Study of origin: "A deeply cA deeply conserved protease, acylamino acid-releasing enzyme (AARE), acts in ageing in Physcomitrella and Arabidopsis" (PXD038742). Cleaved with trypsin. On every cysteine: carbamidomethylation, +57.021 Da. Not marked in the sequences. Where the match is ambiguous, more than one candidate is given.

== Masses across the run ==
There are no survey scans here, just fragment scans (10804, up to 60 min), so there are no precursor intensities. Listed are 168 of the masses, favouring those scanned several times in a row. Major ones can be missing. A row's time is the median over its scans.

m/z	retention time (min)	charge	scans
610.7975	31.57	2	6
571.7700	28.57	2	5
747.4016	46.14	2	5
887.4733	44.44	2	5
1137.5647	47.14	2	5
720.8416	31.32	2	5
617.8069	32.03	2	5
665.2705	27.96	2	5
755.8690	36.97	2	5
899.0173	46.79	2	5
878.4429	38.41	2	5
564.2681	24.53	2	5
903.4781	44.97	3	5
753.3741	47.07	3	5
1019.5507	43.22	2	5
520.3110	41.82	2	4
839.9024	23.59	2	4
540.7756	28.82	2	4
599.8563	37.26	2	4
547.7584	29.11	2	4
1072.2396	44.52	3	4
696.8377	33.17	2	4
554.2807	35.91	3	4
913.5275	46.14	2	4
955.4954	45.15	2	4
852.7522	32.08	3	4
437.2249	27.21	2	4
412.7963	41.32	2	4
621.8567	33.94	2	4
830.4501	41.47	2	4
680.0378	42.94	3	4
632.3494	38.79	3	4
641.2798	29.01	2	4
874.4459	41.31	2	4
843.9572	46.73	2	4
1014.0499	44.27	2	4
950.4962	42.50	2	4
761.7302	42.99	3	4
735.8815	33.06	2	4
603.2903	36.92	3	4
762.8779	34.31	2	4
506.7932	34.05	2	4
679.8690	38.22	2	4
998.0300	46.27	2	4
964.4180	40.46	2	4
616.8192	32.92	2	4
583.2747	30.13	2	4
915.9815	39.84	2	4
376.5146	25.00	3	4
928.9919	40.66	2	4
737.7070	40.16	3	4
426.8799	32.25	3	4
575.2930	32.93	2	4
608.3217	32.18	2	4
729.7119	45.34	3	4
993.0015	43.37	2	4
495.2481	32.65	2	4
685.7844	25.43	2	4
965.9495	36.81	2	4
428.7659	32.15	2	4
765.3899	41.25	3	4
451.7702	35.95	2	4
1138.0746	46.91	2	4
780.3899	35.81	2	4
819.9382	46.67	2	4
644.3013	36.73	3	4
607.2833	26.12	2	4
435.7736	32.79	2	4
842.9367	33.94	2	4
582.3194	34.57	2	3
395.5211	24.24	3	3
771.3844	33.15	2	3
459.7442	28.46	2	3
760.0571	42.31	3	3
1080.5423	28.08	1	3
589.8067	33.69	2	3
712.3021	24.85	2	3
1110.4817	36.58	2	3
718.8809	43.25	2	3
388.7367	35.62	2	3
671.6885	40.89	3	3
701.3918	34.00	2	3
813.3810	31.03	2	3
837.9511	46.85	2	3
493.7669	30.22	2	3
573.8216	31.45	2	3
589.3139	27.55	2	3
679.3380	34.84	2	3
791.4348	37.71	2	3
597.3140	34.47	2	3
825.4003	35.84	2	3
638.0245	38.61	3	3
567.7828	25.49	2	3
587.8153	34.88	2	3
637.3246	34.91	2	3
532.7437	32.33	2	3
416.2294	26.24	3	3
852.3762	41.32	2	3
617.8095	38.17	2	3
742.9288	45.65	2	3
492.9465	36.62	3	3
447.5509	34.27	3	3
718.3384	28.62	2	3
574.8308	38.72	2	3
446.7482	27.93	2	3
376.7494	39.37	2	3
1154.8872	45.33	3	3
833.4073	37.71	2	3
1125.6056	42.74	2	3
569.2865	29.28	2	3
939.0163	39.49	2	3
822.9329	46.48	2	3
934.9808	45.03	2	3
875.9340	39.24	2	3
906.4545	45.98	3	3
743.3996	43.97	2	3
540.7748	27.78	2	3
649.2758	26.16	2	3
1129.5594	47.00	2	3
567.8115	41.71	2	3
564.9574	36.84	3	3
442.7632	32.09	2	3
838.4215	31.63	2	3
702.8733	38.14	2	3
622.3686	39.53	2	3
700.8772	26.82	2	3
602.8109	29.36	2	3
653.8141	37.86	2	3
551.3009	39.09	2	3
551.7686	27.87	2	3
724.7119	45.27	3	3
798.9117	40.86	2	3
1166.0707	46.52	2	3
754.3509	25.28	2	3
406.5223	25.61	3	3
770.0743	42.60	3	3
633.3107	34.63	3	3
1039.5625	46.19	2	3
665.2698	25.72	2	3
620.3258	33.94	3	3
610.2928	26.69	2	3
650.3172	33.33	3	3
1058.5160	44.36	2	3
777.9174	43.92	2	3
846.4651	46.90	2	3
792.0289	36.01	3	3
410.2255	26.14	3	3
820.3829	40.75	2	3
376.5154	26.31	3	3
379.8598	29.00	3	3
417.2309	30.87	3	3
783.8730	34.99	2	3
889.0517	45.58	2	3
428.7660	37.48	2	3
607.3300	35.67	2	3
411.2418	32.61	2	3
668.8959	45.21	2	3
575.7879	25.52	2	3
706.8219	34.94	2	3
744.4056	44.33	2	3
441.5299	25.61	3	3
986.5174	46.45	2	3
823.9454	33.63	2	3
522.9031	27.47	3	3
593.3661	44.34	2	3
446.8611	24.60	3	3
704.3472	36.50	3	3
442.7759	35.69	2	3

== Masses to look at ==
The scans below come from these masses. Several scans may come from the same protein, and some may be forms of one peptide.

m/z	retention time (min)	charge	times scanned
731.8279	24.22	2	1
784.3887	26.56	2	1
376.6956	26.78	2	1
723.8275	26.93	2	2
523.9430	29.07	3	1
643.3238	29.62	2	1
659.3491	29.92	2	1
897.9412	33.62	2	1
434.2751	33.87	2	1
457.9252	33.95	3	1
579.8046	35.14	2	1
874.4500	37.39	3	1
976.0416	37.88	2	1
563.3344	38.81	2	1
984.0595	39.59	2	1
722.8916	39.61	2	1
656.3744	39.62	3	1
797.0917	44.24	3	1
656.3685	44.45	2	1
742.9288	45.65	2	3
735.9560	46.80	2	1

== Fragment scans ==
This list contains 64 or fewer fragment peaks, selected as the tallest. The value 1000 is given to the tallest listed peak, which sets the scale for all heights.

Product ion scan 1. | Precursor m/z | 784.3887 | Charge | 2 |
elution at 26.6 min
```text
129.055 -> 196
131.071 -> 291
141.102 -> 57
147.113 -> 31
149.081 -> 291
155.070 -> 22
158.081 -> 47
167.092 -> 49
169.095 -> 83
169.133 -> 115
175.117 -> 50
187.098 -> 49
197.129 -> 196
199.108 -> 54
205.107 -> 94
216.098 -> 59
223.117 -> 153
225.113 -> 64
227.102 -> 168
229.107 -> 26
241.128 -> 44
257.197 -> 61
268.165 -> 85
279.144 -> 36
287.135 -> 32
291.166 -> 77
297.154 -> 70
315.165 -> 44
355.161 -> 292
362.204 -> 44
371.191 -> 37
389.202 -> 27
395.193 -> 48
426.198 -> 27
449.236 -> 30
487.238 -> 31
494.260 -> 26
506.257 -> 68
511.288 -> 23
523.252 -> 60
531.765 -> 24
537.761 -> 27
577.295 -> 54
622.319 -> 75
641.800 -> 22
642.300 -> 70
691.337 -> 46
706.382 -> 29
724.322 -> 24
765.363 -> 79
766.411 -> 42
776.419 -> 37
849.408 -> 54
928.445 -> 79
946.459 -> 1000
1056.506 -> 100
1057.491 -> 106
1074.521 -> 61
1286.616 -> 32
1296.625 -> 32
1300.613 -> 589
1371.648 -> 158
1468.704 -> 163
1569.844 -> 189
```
Labelled peaks:
ion	m/z
y1	147.113
y3	291.166
y4	362.204
y5	449.236
y6	506.257
y7	577.295
y8	691.337
y10	849.408
y11	946.459
y12	1074.521
y12++	537.761
y14	1300.613
y15	1371.648
y16	1468.704
b2	197.129
b3	268.165
b5	494.260
b6	622.319
y11-H2O	928.445
y12-H2O	1056.506
y12-NH3	1057.491
y14-H2O++	641.800
y14-NH3++	642.300
a2	169.133
internal PA-CO	141.102
internal PA	169.095
internal PE-CO	199.108
internal TN	216.098
internal PE	227.102
internal TNA	287.135
internal PEQ	355.161
internal PAPE	395.193
internal APEQ	426.198
internal PAPEQ	523.252
ID: VPAPEQPGTNAGSASGK
Probability: 99%
Not ruled out: none close
From: Uncharacterized protein (LOC112282669, A0A2K1KJU0, Physcomitrium patens)

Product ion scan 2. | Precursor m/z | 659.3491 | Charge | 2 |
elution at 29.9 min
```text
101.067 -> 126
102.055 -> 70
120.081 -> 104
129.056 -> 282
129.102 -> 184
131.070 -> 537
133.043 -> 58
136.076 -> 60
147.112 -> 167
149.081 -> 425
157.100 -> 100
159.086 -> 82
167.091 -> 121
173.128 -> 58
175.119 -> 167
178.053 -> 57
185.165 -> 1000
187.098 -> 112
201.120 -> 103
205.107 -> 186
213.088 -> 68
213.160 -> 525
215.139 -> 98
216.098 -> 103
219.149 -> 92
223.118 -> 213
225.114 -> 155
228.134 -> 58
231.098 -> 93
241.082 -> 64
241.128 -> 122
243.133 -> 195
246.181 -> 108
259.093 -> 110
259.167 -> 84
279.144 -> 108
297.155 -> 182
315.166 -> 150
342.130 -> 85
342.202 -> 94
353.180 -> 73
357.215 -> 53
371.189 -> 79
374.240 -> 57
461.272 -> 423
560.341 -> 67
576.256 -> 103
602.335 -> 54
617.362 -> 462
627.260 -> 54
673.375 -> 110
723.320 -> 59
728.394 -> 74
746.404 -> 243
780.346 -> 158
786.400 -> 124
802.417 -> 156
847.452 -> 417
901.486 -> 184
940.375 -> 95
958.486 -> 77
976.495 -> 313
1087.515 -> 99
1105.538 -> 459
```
Labelled peaks:
ion	m/z
y1	147.112
y2	246.181
y3	374.240
y4	461.272
y5	560.341
y6	617.362
y7	746.404
y8	847.452
y9	976.495
y10	1105.538
b2	213.160
b3	342.202
y1-H2O	129.102
y3-NH3	357.215
y7-H2O	728.394
y9-H2O	958.486
a2	185.165
internal ET-H2O	213.088
internal LE-CO	215.139
internal SQ	216.098
internal ET	231.098
internal EE-H2O	241.082
internal LE	243.133
internal EE	259.093
immonium E	102.055
ID: VLEETEGVSQVK
Probability: 99%
Not ruled out: none close
From: Uncharacterized protein (LOC112287272, A9T080, Physcomitrium patens)
Probable second peptide in the scan: GGISVVEAANNKR (2+), giving y1 175.119, b3 228.134, b4 315.166, y5 602.335, y6 673.375, y7 802.417, y8 901.486

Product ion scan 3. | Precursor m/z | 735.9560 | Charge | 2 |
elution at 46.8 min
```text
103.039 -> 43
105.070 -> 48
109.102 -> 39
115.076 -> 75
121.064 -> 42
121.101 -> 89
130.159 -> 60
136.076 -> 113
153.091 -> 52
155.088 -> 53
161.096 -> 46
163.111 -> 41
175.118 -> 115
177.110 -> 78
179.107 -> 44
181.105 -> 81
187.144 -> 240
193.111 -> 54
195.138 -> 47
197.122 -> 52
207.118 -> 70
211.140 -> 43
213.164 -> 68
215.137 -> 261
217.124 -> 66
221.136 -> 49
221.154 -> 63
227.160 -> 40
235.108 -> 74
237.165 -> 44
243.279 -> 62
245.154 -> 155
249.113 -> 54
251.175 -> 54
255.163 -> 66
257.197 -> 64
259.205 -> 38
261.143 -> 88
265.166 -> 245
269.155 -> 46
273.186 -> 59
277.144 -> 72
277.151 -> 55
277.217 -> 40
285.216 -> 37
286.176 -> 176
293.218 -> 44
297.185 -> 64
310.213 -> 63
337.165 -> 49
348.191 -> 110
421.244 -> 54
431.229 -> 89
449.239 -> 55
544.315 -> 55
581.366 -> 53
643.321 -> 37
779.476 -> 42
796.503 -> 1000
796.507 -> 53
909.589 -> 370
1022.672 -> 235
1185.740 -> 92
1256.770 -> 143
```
Labelled peaks:
ion	m/z
y1	175.118
y7	796.503
y8	909.589
y9	1022.672
y10	1185.740
y11	1256.770
b2	215.137
b3	286.176
b4	449.239
y7-NH3	779.476
b4-H2O	431.229
b5-H2O	544.315
a2	187.144
a4	421.244
internal AY	235.108
internal PIV	310.213
internal LAY	348.191
immonium Y	136.076
ID: TLAYLLPIVQALR
Probability: 99%
Not ruled out: none close
From: DEAD-box RNA helicase (LOC112275209, A0A2K1IMN6, Physcomitrium patens)

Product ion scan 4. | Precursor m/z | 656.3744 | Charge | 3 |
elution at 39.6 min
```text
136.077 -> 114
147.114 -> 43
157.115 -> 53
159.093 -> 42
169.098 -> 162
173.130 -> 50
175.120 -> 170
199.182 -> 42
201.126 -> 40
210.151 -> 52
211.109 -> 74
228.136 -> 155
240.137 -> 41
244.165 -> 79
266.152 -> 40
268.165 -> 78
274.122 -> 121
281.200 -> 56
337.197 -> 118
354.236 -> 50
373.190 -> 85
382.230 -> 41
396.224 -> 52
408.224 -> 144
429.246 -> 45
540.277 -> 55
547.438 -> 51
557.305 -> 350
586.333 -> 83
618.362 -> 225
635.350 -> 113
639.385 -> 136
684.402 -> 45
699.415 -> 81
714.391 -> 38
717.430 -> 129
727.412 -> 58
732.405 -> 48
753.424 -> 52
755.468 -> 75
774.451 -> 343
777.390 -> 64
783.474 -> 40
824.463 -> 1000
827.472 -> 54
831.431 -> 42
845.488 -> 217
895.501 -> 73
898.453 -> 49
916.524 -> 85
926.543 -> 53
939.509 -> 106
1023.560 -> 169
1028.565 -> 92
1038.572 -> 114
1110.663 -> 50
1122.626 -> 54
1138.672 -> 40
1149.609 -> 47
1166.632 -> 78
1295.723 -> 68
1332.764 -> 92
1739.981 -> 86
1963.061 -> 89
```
Labelled peaks:
ion	m/z
y1	175.120
y5	557.305
y7	727.412
y8	824.463
y9	895.501
y11	1023.560
y12	1122.626
y13++	618.362
y14	1332.764
y19	1739.981
b2	228.136
b7	635.350
b8	732.405
b9	845.488
y5-NH3	540.277
b2-NH3	211.109
b8-H2O	714.391
b9-H2O	827.472
b10-H2O	926.543
internal PA	169.098
internal PAA	240.137
internal PPA	266.152
internal PAV	268.165
internal PPAAA	408.224
ID: VQPPAAAPIVGAAPAVPAVDR
Probability: 99%
Not ruled out: none close
From: Uncharacterized protein (LOC112282669, A0A2K1KJU0, Physcomitrium patens)

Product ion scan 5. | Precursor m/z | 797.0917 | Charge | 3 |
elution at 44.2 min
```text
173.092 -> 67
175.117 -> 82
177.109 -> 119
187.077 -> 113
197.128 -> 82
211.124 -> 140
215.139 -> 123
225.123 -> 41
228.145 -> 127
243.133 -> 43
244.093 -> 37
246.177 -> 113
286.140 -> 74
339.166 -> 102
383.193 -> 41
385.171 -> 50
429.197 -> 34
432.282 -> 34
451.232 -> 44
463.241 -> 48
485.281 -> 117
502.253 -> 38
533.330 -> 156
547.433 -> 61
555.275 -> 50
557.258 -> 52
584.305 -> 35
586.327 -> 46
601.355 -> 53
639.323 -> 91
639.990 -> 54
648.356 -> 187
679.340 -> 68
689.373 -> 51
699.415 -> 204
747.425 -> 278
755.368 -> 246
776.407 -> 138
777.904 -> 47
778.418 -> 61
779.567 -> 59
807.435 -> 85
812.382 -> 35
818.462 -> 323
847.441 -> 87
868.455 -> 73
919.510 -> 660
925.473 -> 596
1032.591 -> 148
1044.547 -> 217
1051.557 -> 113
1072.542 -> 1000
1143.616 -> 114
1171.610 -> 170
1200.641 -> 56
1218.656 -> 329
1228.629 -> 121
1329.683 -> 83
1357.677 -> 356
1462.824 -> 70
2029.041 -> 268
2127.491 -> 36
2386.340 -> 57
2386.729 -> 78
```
Labelled peaks:
ion	m/z
y4	432.282
y5	533.330
y6	648.356
y7	747.425
y8	818.462
y9	919.510
y10	1032.591
y12	1218.656
b2	228.145
b7	755.368
b8	868.455
b9	925.473
b9++	463.241
b10	1072.542
b11	1171.610
b12	1228.629
b13	1357.677
b13++	679.340
y11-H2O	1143.616
y12-H2O	1200.641
a10	1044.547
a13	1329.683
internal TA	173.092
internal IT-H2O	197.128
internal IT	215.139
internal EI-H2O	225.123
internal EI	243.133
internal DLG	286.140
ID: ARPLSDDLGFVGEITAVDTSVVK
Probability: 99%
Not ruled out: none close
From: acetylglutamate kinase (PpNAGK, A0JC02, Physcomitrium patens)

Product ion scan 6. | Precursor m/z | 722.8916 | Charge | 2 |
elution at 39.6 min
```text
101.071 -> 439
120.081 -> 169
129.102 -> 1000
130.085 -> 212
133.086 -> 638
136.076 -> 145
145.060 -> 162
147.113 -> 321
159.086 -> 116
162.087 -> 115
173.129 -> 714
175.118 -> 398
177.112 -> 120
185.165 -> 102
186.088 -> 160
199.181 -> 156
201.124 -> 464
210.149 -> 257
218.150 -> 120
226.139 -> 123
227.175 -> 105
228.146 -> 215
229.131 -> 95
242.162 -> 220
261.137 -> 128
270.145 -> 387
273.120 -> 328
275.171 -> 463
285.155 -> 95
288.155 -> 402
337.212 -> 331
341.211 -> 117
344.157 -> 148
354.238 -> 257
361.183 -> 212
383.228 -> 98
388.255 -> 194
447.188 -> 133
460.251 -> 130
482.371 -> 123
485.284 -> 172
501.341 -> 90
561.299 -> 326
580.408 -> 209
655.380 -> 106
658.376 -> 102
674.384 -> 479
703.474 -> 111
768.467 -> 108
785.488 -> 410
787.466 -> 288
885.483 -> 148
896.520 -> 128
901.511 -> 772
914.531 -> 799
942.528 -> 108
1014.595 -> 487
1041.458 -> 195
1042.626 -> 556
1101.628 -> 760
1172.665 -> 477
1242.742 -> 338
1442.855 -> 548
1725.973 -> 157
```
Labelled peaks:
ion	m/z
y1	175.118
y3	361.183
y4	460.251
y5	561.299
y6	674.384
y7	787.466
y8	901.511
y9	1014.595
y10	1101.628
y11	1172.665
b2	145.060
b3	273.120
b4	344.157
immonium Q	101.071
ID: SGQASLNLLTVGER
Probability: 99%
Not ruled out: none close
From: U3 small nucleolar RNA-associated protein 13 C-terminal domain-containing protein (LOC112296076, A9TRZ2, Physcomitrium patens)

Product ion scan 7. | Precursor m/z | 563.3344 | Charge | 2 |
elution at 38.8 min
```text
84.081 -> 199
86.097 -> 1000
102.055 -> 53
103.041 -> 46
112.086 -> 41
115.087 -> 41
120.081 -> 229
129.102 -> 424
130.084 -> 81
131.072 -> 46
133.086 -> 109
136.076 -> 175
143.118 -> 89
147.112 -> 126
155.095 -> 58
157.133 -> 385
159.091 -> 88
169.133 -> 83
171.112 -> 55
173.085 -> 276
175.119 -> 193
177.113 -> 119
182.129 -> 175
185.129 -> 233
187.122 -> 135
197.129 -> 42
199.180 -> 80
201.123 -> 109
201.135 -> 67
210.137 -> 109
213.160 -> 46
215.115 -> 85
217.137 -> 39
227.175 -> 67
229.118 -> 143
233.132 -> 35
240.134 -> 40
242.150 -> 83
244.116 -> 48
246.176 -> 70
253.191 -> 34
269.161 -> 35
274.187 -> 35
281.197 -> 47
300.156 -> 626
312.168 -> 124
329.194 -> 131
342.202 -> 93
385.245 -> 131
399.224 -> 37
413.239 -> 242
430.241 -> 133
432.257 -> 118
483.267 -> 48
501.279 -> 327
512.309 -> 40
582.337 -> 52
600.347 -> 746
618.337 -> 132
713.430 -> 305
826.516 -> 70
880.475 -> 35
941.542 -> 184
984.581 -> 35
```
Labelled peaks:
ion	m/z
y1	175.119
y3	329.194
y4	430.241
y5	501.279
y6	600.347
y7	713.430
y8	826.516
y9	941.542
b2	185.129
b3	300.156
b4	413.239
y2-NH3	215.115
y3-NH3	312.168
y5-H2O	483.267
y6-H2O	582.337
a2	157.133
a4	385.245
internal VA-CO	143.118
internal VA	171.112
internal LI-CO	199.180
internal ID-CO	201.123
internal IV	213.160
internal LI	227.175
internal ID	229.118
internal IDL	342.202
immonium L/I	86.097
immonium R-NH3	112.086
ID: AIDLIVATPGR
Probability: 99%
Not ruled out: none close
From: DEAD-box RNA helicase (LOC112275209, A0A2K1IMN6, Physcomitrium patens)

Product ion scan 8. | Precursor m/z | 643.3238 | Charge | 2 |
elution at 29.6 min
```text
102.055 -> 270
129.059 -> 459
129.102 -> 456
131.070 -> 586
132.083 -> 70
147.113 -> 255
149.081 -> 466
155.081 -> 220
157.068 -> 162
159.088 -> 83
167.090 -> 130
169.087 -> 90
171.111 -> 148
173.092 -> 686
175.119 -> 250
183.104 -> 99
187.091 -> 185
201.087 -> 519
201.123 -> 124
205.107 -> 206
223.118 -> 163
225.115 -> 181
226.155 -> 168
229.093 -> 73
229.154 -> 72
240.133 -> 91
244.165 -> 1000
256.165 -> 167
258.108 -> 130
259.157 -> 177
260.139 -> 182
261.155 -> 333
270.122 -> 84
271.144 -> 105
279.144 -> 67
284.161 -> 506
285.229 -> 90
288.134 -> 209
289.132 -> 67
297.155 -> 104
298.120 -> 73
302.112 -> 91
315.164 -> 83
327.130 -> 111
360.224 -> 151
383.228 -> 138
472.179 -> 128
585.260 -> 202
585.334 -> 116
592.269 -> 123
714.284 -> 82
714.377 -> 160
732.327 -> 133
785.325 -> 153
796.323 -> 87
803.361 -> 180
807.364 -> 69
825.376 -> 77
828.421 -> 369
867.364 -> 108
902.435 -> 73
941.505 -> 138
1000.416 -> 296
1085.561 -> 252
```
Labelled peaks:
ion	m/z
y1	147.113
y2	244.165
y5	585.334
y6	714.377
y7	828.421
y8	941.505
y10	1085.561
b2	201.087
b3	258.108
y1-H2O	129.102
y2-H2O	226.155
b4-H2O	327.130
a2	173.092
internal SLN-H2O	297.155
internal SLN	315.164
internal NENN	472.179
immonium E	102.055
ID: AEGSLNENNIPK
Probability: 99%
Not ruled out: none close
From: Uncharacterized protein (LOC112287272, A9T080, Physcomitrium patens)

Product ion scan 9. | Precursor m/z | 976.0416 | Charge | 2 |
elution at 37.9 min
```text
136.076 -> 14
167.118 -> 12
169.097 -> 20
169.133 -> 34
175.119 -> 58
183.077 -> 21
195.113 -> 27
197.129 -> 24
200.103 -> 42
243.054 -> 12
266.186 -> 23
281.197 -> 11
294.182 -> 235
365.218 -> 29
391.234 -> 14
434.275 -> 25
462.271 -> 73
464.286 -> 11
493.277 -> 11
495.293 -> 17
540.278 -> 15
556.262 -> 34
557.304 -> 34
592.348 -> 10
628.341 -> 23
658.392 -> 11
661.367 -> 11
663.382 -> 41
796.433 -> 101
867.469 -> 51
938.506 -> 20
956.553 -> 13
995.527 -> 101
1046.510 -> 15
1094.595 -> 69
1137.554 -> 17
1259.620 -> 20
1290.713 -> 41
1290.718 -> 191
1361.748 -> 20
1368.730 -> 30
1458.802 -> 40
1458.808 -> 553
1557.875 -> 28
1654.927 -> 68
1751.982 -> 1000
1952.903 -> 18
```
Labelled peaks:
ion	m/z
y1	175.119
y5	557.304
y6	628.341
y8	796.433
y9	867.469
y10	938.506
y11	995.527
y12	1094.595
y14	1290.718
y15	1361.748
y16	1458.808
y17	1557.875
y18	1654.927
y19	1751.982
b2	200.103
b5	493.277
b7	661.367
b10	956.553
y5-NH3	540.278
b2-NH3	183.077
internal PP-CO	167.118
internal PA	169.097
internal PV-CO	169.133
internal PP	195.113
internal PV	197.129
internal PPV	294.182
internal PVPA	365.218
internal PPVP	391.234
internal PPVPA	462.271
internal PAPVV	464.286
internal PVVGAA	495.293
ID: AQPPVPAPVVGAAPAAPAVDR
Probability: 99%
Not ruled out: none close
From: a variant or close relative of Uncharacterized protein (LOC112282669, A0A2K1KJU0, Physcomitrium patens)

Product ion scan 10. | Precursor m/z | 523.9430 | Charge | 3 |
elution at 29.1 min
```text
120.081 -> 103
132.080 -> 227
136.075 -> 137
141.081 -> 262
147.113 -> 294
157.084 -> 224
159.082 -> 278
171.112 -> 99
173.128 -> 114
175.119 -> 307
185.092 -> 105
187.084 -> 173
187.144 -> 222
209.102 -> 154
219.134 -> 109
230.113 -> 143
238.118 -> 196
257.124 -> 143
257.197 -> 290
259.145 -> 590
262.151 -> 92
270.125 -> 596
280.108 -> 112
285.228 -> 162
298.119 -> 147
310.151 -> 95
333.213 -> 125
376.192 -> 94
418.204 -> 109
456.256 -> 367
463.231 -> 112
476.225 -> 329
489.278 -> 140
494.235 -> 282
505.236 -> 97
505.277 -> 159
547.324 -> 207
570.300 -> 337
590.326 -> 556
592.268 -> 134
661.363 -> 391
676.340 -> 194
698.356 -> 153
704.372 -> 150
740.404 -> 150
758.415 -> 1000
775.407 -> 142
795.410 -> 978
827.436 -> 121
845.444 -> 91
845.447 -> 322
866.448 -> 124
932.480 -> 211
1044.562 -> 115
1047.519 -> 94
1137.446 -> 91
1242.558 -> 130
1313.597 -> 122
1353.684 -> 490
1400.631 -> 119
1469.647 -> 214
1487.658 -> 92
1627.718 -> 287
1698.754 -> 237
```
Labelled peaks:
ion	m/z
y1	175.119
y2	262.151
y4	456.256
y5	570.300
y6	698.356
y7	795.410
y8	866.448
b2	209.102
b3	310.151
b5	494.235
b7	704.372
b8	775.407
b5-H2O	476.225
ID: HATPSPLAPQNPPSR
Probability: 99%
Not ruled out: none close
From: UspA domain-containing protein (LOC112278649, A0A2K1L0G9, Physcomitrium patens)

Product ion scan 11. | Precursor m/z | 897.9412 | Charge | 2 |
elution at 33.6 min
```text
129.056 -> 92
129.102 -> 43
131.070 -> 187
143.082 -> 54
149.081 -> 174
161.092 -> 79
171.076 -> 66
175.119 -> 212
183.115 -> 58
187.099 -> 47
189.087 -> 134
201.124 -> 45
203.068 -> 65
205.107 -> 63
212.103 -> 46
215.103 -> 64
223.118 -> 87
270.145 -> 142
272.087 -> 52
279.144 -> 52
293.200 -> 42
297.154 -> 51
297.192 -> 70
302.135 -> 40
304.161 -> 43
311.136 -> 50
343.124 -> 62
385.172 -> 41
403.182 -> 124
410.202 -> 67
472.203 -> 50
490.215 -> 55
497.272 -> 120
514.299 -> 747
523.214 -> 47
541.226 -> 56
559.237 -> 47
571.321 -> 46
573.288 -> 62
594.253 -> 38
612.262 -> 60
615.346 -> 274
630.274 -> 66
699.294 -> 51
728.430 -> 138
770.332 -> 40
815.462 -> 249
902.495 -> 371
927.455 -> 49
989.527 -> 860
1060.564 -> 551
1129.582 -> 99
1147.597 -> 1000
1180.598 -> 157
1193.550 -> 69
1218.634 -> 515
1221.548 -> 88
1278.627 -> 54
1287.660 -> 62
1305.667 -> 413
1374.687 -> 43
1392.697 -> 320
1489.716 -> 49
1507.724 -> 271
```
Labelled peaks:
ion	m/z
y1	175.119
y2	304.161
y4	514.299
y5	615.346
y6	728.430
y7	815.462
y8	902.495
y9	989.527
y10	1060.564
y11	1147.597
y12	1218.634
y13	1305.667
y14	1392.697
y15	1507.724
b2	189.087
b4	403.182
b5	490.215
y4-NH3	497.272
y11-H2O	1129.582
y13-H2O	1287.660
y14-H2O	1374.687
y15-H2O	1489.716
b2-H2O	171.076
b3-H2O	270.145
b4-H2O	385.172
b5-H2O	472.203
b6-H2O	559.237
b7-H2O	630.274
a2	161.092
internal TV-H2O	183.115
internal TV	201.124
internal DS	203.068
internal VD	215.103
internal VDS	302.135
ID: STVDSSASASSSLTPLER
Probability: 99%
Not ruled out: none close
From: DEAD-box RNA helicase (LOC112275209, A0A2K1IMN6, Physcomitrium patens)

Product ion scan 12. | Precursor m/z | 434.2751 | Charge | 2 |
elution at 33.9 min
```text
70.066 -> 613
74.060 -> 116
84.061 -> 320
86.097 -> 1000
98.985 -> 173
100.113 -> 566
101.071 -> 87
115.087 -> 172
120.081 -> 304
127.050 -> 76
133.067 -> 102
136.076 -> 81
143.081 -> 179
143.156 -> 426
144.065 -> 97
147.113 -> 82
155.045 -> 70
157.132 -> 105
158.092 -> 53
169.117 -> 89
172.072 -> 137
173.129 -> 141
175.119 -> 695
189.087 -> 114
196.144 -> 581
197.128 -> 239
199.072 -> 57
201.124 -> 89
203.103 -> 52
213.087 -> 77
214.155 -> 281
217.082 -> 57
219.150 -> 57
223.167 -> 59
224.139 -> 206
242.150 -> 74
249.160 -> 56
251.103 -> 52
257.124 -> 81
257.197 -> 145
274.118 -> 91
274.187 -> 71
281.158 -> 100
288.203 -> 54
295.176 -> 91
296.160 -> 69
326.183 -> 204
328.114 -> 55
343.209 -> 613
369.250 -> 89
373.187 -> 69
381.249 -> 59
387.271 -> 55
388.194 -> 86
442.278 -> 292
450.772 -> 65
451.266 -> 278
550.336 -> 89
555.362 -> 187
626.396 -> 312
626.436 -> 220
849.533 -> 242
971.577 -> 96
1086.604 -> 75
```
Labelled peaks:
ion	m/z
y1	175.119
y3	343.209
y4	442.278
y5	555.362
y6	626.396
b2	242.150
y1-NH3	158.092
y3-NH3	326.183
b2-H2O	224.139
b3-H2O	295.176
b3-NH3	296.160
a1	101.071
a2	214.155
internal VP	197.128
internal ALVP	381.249
immonium P	70.066
immonium L/I	86.097
ID: QLALVPAR
Probability: 99%
Not ruled out: none close
From: Uncharacterized protein (LOC112282669, A0A2K1KJU0, Physcomitrium patens)

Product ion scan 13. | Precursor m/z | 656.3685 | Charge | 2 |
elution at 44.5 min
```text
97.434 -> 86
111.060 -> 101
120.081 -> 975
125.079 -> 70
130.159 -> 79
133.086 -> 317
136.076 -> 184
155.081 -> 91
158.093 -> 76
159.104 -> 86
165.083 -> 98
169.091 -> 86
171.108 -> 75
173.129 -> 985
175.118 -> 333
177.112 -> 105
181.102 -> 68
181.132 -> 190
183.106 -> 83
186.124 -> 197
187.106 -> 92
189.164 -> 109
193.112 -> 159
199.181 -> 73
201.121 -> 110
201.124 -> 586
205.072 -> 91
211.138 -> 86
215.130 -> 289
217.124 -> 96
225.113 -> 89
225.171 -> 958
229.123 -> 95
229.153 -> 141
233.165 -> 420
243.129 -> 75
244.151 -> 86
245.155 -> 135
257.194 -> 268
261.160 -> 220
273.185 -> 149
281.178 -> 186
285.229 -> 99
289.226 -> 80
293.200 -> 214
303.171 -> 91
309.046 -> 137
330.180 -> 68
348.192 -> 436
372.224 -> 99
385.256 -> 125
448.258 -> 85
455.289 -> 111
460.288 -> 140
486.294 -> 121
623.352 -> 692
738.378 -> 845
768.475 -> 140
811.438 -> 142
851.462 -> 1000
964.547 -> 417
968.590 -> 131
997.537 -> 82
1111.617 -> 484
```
Labelled peaks:
ion	m/z
y1	175.118
y4	460.288
y5	623.352
y6	738.378
y7	851.462
y8	964.547
y9	1111.617
b2	201.124
b3	348.192
y1-NH3	158.093
y5-H2O++	303.171
b3-H2O	330.180
a2	173.129
internal IF-CO	233.165
internal IF	261.160
immonium F	120.081
immonium Y	136.076
ID: SIFLLDYTLAR
Probability: 99%
Not ruled out: none close
From: U3 small nucleolar RNA-associated protein 13 C-terminal domain-containing protein (LOC112296076, A9TRZ2, Physcomitrium patens)

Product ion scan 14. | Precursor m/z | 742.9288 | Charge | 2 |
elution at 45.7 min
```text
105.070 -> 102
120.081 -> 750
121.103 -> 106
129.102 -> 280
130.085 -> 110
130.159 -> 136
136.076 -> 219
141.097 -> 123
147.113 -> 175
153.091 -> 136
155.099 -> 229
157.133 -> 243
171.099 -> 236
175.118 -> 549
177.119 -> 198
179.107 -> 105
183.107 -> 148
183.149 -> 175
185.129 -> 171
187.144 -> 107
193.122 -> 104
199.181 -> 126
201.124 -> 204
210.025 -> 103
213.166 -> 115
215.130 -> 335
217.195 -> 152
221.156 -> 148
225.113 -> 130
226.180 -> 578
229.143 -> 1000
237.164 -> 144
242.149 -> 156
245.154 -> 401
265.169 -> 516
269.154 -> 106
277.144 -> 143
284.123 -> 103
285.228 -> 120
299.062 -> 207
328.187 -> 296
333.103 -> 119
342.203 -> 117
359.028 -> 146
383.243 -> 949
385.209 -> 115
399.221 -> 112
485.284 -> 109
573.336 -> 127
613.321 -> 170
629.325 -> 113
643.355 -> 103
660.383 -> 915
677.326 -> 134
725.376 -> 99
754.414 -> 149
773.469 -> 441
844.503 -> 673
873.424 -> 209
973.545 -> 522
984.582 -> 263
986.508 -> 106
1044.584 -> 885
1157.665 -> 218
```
Labelled peaks:
ion	m/z
y1	175.118
y5	660.383
y6	773.469
y7	844.503
y8	973.545
y9	1044.584
y10	1157.665
b3	328.187
y5-NH3	643.355
internal DIL	342.203
internal LAEA	385.209
immonium F	120.081
ID: VDILAEALPFIQR
Probability: 99%
Not ruled out: none close
From: acetylglutamate kinase (PpNAGK, A0JC02, Physcomitrium patens)

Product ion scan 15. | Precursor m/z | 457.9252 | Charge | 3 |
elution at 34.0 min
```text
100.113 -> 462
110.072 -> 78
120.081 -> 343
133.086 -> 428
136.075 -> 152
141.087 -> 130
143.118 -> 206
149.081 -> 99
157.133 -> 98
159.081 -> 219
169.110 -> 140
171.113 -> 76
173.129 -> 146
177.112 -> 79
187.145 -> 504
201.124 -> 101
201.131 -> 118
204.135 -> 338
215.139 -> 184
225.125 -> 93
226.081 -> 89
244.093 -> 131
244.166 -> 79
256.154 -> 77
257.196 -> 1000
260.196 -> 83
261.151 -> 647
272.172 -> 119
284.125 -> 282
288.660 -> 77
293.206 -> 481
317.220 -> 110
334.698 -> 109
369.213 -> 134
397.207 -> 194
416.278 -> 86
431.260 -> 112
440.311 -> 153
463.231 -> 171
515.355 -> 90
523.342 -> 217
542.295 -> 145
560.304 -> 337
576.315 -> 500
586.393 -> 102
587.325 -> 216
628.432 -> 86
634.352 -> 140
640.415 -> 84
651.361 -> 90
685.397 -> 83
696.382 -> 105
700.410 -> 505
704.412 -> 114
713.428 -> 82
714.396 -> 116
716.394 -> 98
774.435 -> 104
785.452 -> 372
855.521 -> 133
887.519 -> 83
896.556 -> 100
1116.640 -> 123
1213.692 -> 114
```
Labelled peaks:
ion	m/z
y5	576.315
y5++	288.660
y6	704.412
y10	1116.640
y11	1213.692
y12-NH3++	634.352
immonium F	120.081
ID: SAPGEIIKPGQFK
Probability: 90%
Not ruled out: none close
From: DnaJ-like protein (LOC112275040, A0A2K1INS2, Physcomitrium patens)
Probable second peptide in the scan: KWIAGTGVENIGK (3+), giving y2 204.135, y3 317.220, y4 431.260, y5 560.304, b7 714.396, y7 716.394

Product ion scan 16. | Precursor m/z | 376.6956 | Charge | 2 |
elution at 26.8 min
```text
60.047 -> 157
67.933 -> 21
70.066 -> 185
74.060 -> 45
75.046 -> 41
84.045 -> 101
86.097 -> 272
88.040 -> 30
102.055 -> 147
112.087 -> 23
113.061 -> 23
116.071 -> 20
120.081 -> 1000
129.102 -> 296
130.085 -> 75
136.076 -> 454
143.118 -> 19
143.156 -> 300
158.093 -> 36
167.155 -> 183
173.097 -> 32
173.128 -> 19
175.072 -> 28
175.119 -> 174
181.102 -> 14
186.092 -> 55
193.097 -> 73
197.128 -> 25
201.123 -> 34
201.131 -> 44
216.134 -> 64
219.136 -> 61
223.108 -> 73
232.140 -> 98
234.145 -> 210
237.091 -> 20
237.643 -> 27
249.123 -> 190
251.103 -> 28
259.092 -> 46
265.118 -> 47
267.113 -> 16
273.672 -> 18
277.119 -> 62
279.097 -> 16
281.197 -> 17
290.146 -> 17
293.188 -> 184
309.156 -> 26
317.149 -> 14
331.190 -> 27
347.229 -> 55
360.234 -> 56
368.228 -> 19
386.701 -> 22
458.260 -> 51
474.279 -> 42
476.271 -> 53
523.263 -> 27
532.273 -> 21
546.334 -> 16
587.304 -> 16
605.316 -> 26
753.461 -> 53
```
Labelled peaks: nothing assigned
ID: none found

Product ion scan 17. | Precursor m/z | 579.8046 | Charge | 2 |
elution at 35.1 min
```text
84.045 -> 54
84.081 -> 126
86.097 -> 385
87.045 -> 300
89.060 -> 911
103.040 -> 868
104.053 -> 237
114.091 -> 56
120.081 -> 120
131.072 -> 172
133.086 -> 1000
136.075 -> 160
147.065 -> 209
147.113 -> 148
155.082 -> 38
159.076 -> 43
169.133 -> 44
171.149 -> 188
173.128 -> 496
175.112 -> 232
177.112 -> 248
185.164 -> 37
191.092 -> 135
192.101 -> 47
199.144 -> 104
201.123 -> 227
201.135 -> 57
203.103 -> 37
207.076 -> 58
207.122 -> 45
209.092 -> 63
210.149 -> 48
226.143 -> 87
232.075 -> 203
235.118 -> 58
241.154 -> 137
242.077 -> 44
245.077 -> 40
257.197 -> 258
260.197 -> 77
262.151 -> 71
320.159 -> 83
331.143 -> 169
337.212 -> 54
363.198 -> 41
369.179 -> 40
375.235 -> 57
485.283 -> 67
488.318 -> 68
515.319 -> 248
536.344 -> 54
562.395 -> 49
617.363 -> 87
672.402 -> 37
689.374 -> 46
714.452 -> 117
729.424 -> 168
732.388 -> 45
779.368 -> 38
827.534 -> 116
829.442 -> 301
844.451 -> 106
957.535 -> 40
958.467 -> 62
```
Labelled peaks:
ion	m/z
y2	262.151
y3	375.235
y4	488.318
y5	617.363
y6	732.388
y7	829.442
b2	201.123
a2	173.128
immonium E-H2O	84.045
immonium L/I	86.097
ID: TVEPDEILSR
Probability: 99%
Not ruled out: none close
From: Methanethiol oxidase (LOC112288655, A9RIT9, Physcomitrium patens)

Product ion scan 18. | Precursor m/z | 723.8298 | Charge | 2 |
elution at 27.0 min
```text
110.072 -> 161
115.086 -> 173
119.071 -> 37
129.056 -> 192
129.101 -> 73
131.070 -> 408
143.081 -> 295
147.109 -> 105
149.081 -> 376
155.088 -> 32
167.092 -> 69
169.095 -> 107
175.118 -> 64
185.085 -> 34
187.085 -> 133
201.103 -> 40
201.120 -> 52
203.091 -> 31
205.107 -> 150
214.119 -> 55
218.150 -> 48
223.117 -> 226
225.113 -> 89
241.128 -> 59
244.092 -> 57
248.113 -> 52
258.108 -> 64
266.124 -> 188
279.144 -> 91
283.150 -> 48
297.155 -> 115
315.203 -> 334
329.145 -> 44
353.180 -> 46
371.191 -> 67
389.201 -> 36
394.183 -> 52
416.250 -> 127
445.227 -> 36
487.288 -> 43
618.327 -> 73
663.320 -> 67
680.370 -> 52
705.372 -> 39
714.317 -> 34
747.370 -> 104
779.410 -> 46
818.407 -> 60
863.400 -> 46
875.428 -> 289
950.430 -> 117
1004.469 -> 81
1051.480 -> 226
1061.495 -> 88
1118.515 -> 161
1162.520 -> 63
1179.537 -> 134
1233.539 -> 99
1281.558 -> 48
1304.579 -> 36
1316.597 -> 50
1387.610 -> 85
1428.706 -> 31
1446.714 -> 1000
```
Labelled peaks:
ion	m/z
y2	218.150
y3	315.203
y4	416.250
y5	487.288
y6	618.327
y7	747.370
y8	818.407
y9	875.428
y10	1004.469
y11	1061.495
y12	1118.515
y13	1233.539
y14	1304.579
b2	143.081
b3	214.119
b4	329.145
y1-H2O	129.101
a2	115.086
internal ADG	244.092
internal AAD	258.108
ID: AAADGGEGAEMATPAK
Probability: 99%
Not ruled out: none close
From: Uncharacterized protein (LOC112275035, A0A2K1ILQ1, Physcomitrium patens)

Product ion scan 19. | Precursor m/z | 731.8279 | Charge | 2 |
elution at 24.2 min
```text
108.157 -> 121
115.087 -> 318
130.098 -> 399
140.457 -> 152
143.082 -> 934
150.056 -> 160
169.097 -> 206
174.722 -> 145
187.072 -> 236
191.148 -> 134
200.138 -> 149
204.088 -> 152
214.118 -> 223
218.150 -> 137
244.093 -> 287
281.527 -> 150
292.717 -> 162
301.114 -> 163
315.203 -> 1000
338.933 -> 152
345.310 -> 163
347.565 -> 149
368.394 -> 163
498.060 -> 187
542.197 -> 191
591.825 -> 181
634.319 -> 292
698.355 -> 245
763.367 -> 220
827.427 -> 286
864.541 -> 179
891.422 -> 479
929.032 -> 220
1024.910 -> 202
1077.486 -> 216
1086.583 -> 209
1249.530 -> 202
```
Against scan 18, the neutral mass is about 16.00 Da heavier. Shared peaks include scan 18's b2, b3, y2 and y3. Shifted by that mass: that scan's y6 to 634.319, y7 to 763.367, y9 to 891.422, y11 to 1077.486, y13 to 1249.530.
Labelled peaks:
ion	m/z
y2	218.150
y3	315.203
y6	634.319
y7	763.367
y9	891.422
y11	1077.486
y13	1249.530
b2	143.082
b3	214.118
y2-H2O	200.138
y9-CH4SO	827.427
a2	115.087
internal PA	169.097
internal AD	187.072
internal ADG	244.093
internal ADGG	301.114
ID: AAADGGEGAEM[Oxidation]ATPAK
Probability: 99%
Not ruled out: none close
From: Uncharacterized protein (LOC112275035, A0A2K1ILQ1, Physcomitrium patens)

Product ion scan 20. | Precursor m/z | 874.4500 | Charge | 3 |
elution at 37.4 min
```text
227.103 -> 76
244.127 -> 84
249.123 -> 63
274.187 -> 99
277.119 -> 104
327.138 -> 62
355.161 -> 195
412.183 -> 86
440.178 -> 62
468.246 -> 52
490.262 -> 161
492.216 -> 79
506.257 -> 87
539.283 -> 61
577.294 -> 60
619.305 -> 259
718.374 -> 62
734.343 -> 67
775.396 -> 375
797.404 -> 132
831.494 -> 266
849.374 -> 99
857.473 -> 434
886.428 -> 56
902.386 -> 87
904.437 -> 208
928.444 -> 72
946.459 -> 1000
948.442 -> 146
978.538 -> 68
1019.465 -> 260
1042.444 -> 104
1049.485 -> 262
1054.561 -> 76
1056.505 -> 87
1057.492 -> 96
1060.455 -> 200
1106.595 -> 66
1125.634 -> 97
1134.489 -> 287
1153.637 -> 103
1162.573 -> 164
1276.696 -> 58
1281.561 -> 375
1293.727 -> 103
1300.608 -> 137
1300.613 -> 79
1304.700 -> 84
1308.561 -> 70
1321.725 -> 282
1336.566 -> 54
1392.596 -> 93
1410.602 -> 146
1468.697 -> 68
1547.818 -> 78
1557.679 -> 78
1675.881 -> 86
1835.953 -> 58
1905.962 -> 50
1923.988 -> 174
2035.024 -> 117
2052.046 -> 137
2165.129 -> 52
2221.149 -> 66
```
Compared with scan 1, this peptide measures about 1053.57 Da heavier. Recurring here: that scan's y6, y7, y11, y14 and y16. Moved by the same mass: that scan's b3 to 1321.725 (b13 here), b5 to 1547.818 (b15 here), b6 to 1675.881 (b16 here).
Labelled peaks:
ion	m/z
y6	506.257
y7	577.294
y11	946.459
y14	1300.613
y16	1468.697
y20	1923.988
y21	2052.046
y22	2165.129
b10	1054.561
b11	1153.637
b13	1321.725
b15	1547.818
b16	1675.881
y11-H2O	928.444
y12-H2O	1056.505
y12-NH3	1057.492
y20-H2O	1905.962
y21-NH3	2035.024
b5-NH3	440.178
b13-NH3	1304.700
a11	1125.634
a13	1293.727
internal PEQ	355.161
internal EQPG	412.183
ID: LGDNGLQSLRVPAPEQPGTNAGSASGK
Probability: 90%
Not ruled out: none close
From: Uncharacterized protein (LOC112282669, A0A2K1KJU0, Physcomitrium patens)
Probable second peptide in the scan: SAEGKDQADSAFEFDDEGVESEVR (3+), giving y2 274.187, y4 490.262, y5 619.305, y6 718.374, y7 775.396, b9 902.386, y8 904.437, y9 1019.465, b11 1060.455, y10 1134.489, y11 1281.561, b13 1336.566, y12 1410.602, y13 1557.679

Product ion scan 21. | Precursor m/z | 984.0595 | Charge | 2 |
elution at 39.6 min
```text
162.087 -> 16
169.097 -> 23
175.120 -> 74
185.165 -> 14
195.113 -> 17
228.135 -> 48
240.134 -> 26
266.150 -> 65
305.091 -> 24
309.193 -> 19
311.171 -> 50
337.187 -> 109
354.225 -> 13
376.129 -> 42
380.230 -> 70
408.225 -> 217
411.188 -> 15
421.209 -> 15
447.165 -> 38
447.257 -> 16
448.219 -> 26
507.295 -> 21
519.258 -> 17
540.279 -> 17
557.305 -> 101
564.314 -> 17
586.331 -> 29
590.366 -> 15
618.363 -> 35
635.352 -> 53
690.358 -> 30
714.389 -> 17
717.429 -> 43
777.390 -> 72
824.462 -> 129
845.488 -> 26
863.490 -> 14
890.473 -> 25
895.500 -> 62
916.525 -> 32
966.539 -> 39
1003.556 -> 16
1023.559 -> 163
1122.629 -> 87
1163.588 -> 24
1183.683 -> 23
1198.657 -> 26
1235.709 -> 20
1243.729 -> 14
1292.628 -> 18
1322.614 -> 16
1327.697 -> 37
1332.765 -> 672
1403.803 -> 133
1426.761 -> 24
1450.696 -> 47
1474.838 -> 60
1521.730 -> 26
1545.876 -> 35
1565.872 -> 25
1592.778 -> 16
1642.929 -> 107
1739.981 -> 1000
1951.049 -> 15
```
Same neutral mass as scan 4, in a different charge state and at about the same time. Shared peaks include that scan's y5, y8, y9, y11, y12, y13++, y14 and y19.
Labelled peaks:
ion	m/z
y1	175.120
y5	557.305
y8	824.462
y9	895.500
y10	966.539
y11	1023.559
y12	1122.629
y13	1235.709
y13++	618.363
y14	1332.765
y15	1403.803
y16	1474.838
y17	1545.876
y18	1642.929
y19	1739.981
b2	228.135
b6	564.314
b7	635.352
b9	845.488
y5-NH3	540.279
b8-H2O	714.389
internal PA	169.097
internal PP	195.113
internal PAA	240.134
internal PPA	266.150
internal PAAA	311.171
internal PPAA	337.187
internal PPAAA	408.225
ID: VQPPAAAPIVGAAPAVPAVDR
Probability: 99%
Not ruled out: none close
From: Uncharacterized protein (LOC112282669, A0A2K1KJU0, Physcomitrium patens)

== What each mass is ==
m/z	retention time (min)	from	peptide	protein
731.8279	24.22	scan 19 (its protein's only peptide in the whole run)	AAADGGEGAEM[Oxidation]ATPAK	Uncharacterized protein (A0A2K1ILQ1) (rests on one peptide)
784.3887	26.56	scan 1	VPAPEQPGTNAGSASGK	Uncharacterized protein (A0A2K1KJU0)
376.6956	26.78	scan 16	unlabelled	-
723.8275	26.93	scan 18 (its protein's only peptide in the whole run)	AAADGGEGAEMATPAK	Uncharacterized protein (A0A2K1ILQ1) (rests on one peptide)
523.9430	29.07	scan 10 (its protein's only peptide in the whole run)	HATPSPLAPQNPPSR	UspA domain-containing protein (A0A2K1L0G9) (rests on one peptide)
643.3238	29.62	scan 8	AEGSLNENNIPK	Uncharacterized protein (A9T080)
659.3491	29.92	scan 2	VLEETEGVSQVK	Uncharacterized protein (A9T080)
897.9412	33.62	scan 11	STVDSSASASSSLTPLER	DEAD-box RNA helicase (A0A2K1IMN6)
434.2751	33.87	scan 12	QLALVPAR	Uncharacterized protein (A0A2K1KJU0)
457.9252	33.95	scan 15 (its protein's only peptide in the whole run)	SAPGEIIKPGQFK	DnaJ-like protein (A0A2K1INS2) (rests on one peptide)
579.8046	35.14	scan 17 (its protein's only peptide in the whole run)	TVEPDEILSR	Methanethiol oxidase (A9RIT9) (rests on one peptide)
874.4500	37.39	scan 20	LGDNGLQSLRVPAPEQPGTNAGSASGK	Uncharacterized protein (A0A2K1KJU0)
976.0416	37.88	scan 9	AQPPVPAPVVGAAPAAPAVDR	a variant or close relative of Uncharacterized protein (A0A2K1KJU0)
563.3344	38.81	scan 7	AIDLIVATPGR	DEAD-box RNA helicase (A0A2K1IMN6)
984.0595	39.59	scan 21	VQPPAAAPIVGAAPAVPAVDR	Uncharacterized protein (A0A2K1KJU0)
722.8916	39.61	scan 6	SGQASLNLLTVGER	U3 small nucleolar RNA-associated protein 13 C-terminal domain-containing protein (A9TRZ2)
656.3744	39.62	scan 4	VQPPAAAPIVGAAPAVPAVDR	Uncharacterized protein (A0A2K1KJU0)
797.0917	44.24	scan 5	ARPLSDDLGFVGEITAVDTSVVK	PpNAGK
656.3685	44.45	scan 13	SIFLLDYTLAR	U3 small nucleolar RNA-associated protein 13 C-terminal domain-containing protein (A9TRZ2)
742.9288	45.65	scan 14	VDILAEALPFIQR	PpNAGK
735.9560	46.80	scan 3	TLAYLLPIVQALR	DEAD-box RNA helicase (A0A2K1IMN6)

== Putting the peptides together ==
- Scans 1, 4, 9, 12, 20 and 21: 5 peptides of Uncharacterized protein (LOC112282669, A0A2K1KJU0, Physcomitrium patens) or of its close relatives.
- Scans 2 and 8: 2 peptides of Uncharacterized protein (LOC112287272, A9T080, Physcomitrium patens). These scans cover residues 102-113 and 117-128 of its 194 residues.
- Scans 3, 7 and 11: 3 peptides of DEAD-box RNA helicase (LOC112275209, A0A2K1IMN6, Physcomitrium patens). These scans cover residues 51-68, 152-164 and 228-238 of its 598 residues.
- Scans 5 and 14: 2 peptides of acetylglutamate kinase (PpNAGK, A0JC02, Physcomitrium patens). These scans cover residues 72-84 and 196-218 of its 347 residues.
- Scans 6 and 13: 2 peptides of U3 small nucleolar RNA-associated protein 13 C-terminal domain-containing protein (LOC112296076, A9TRZ2, Physcomitrium patens). These scans cover residues 258-271 and 793-803 of its 1002 residues.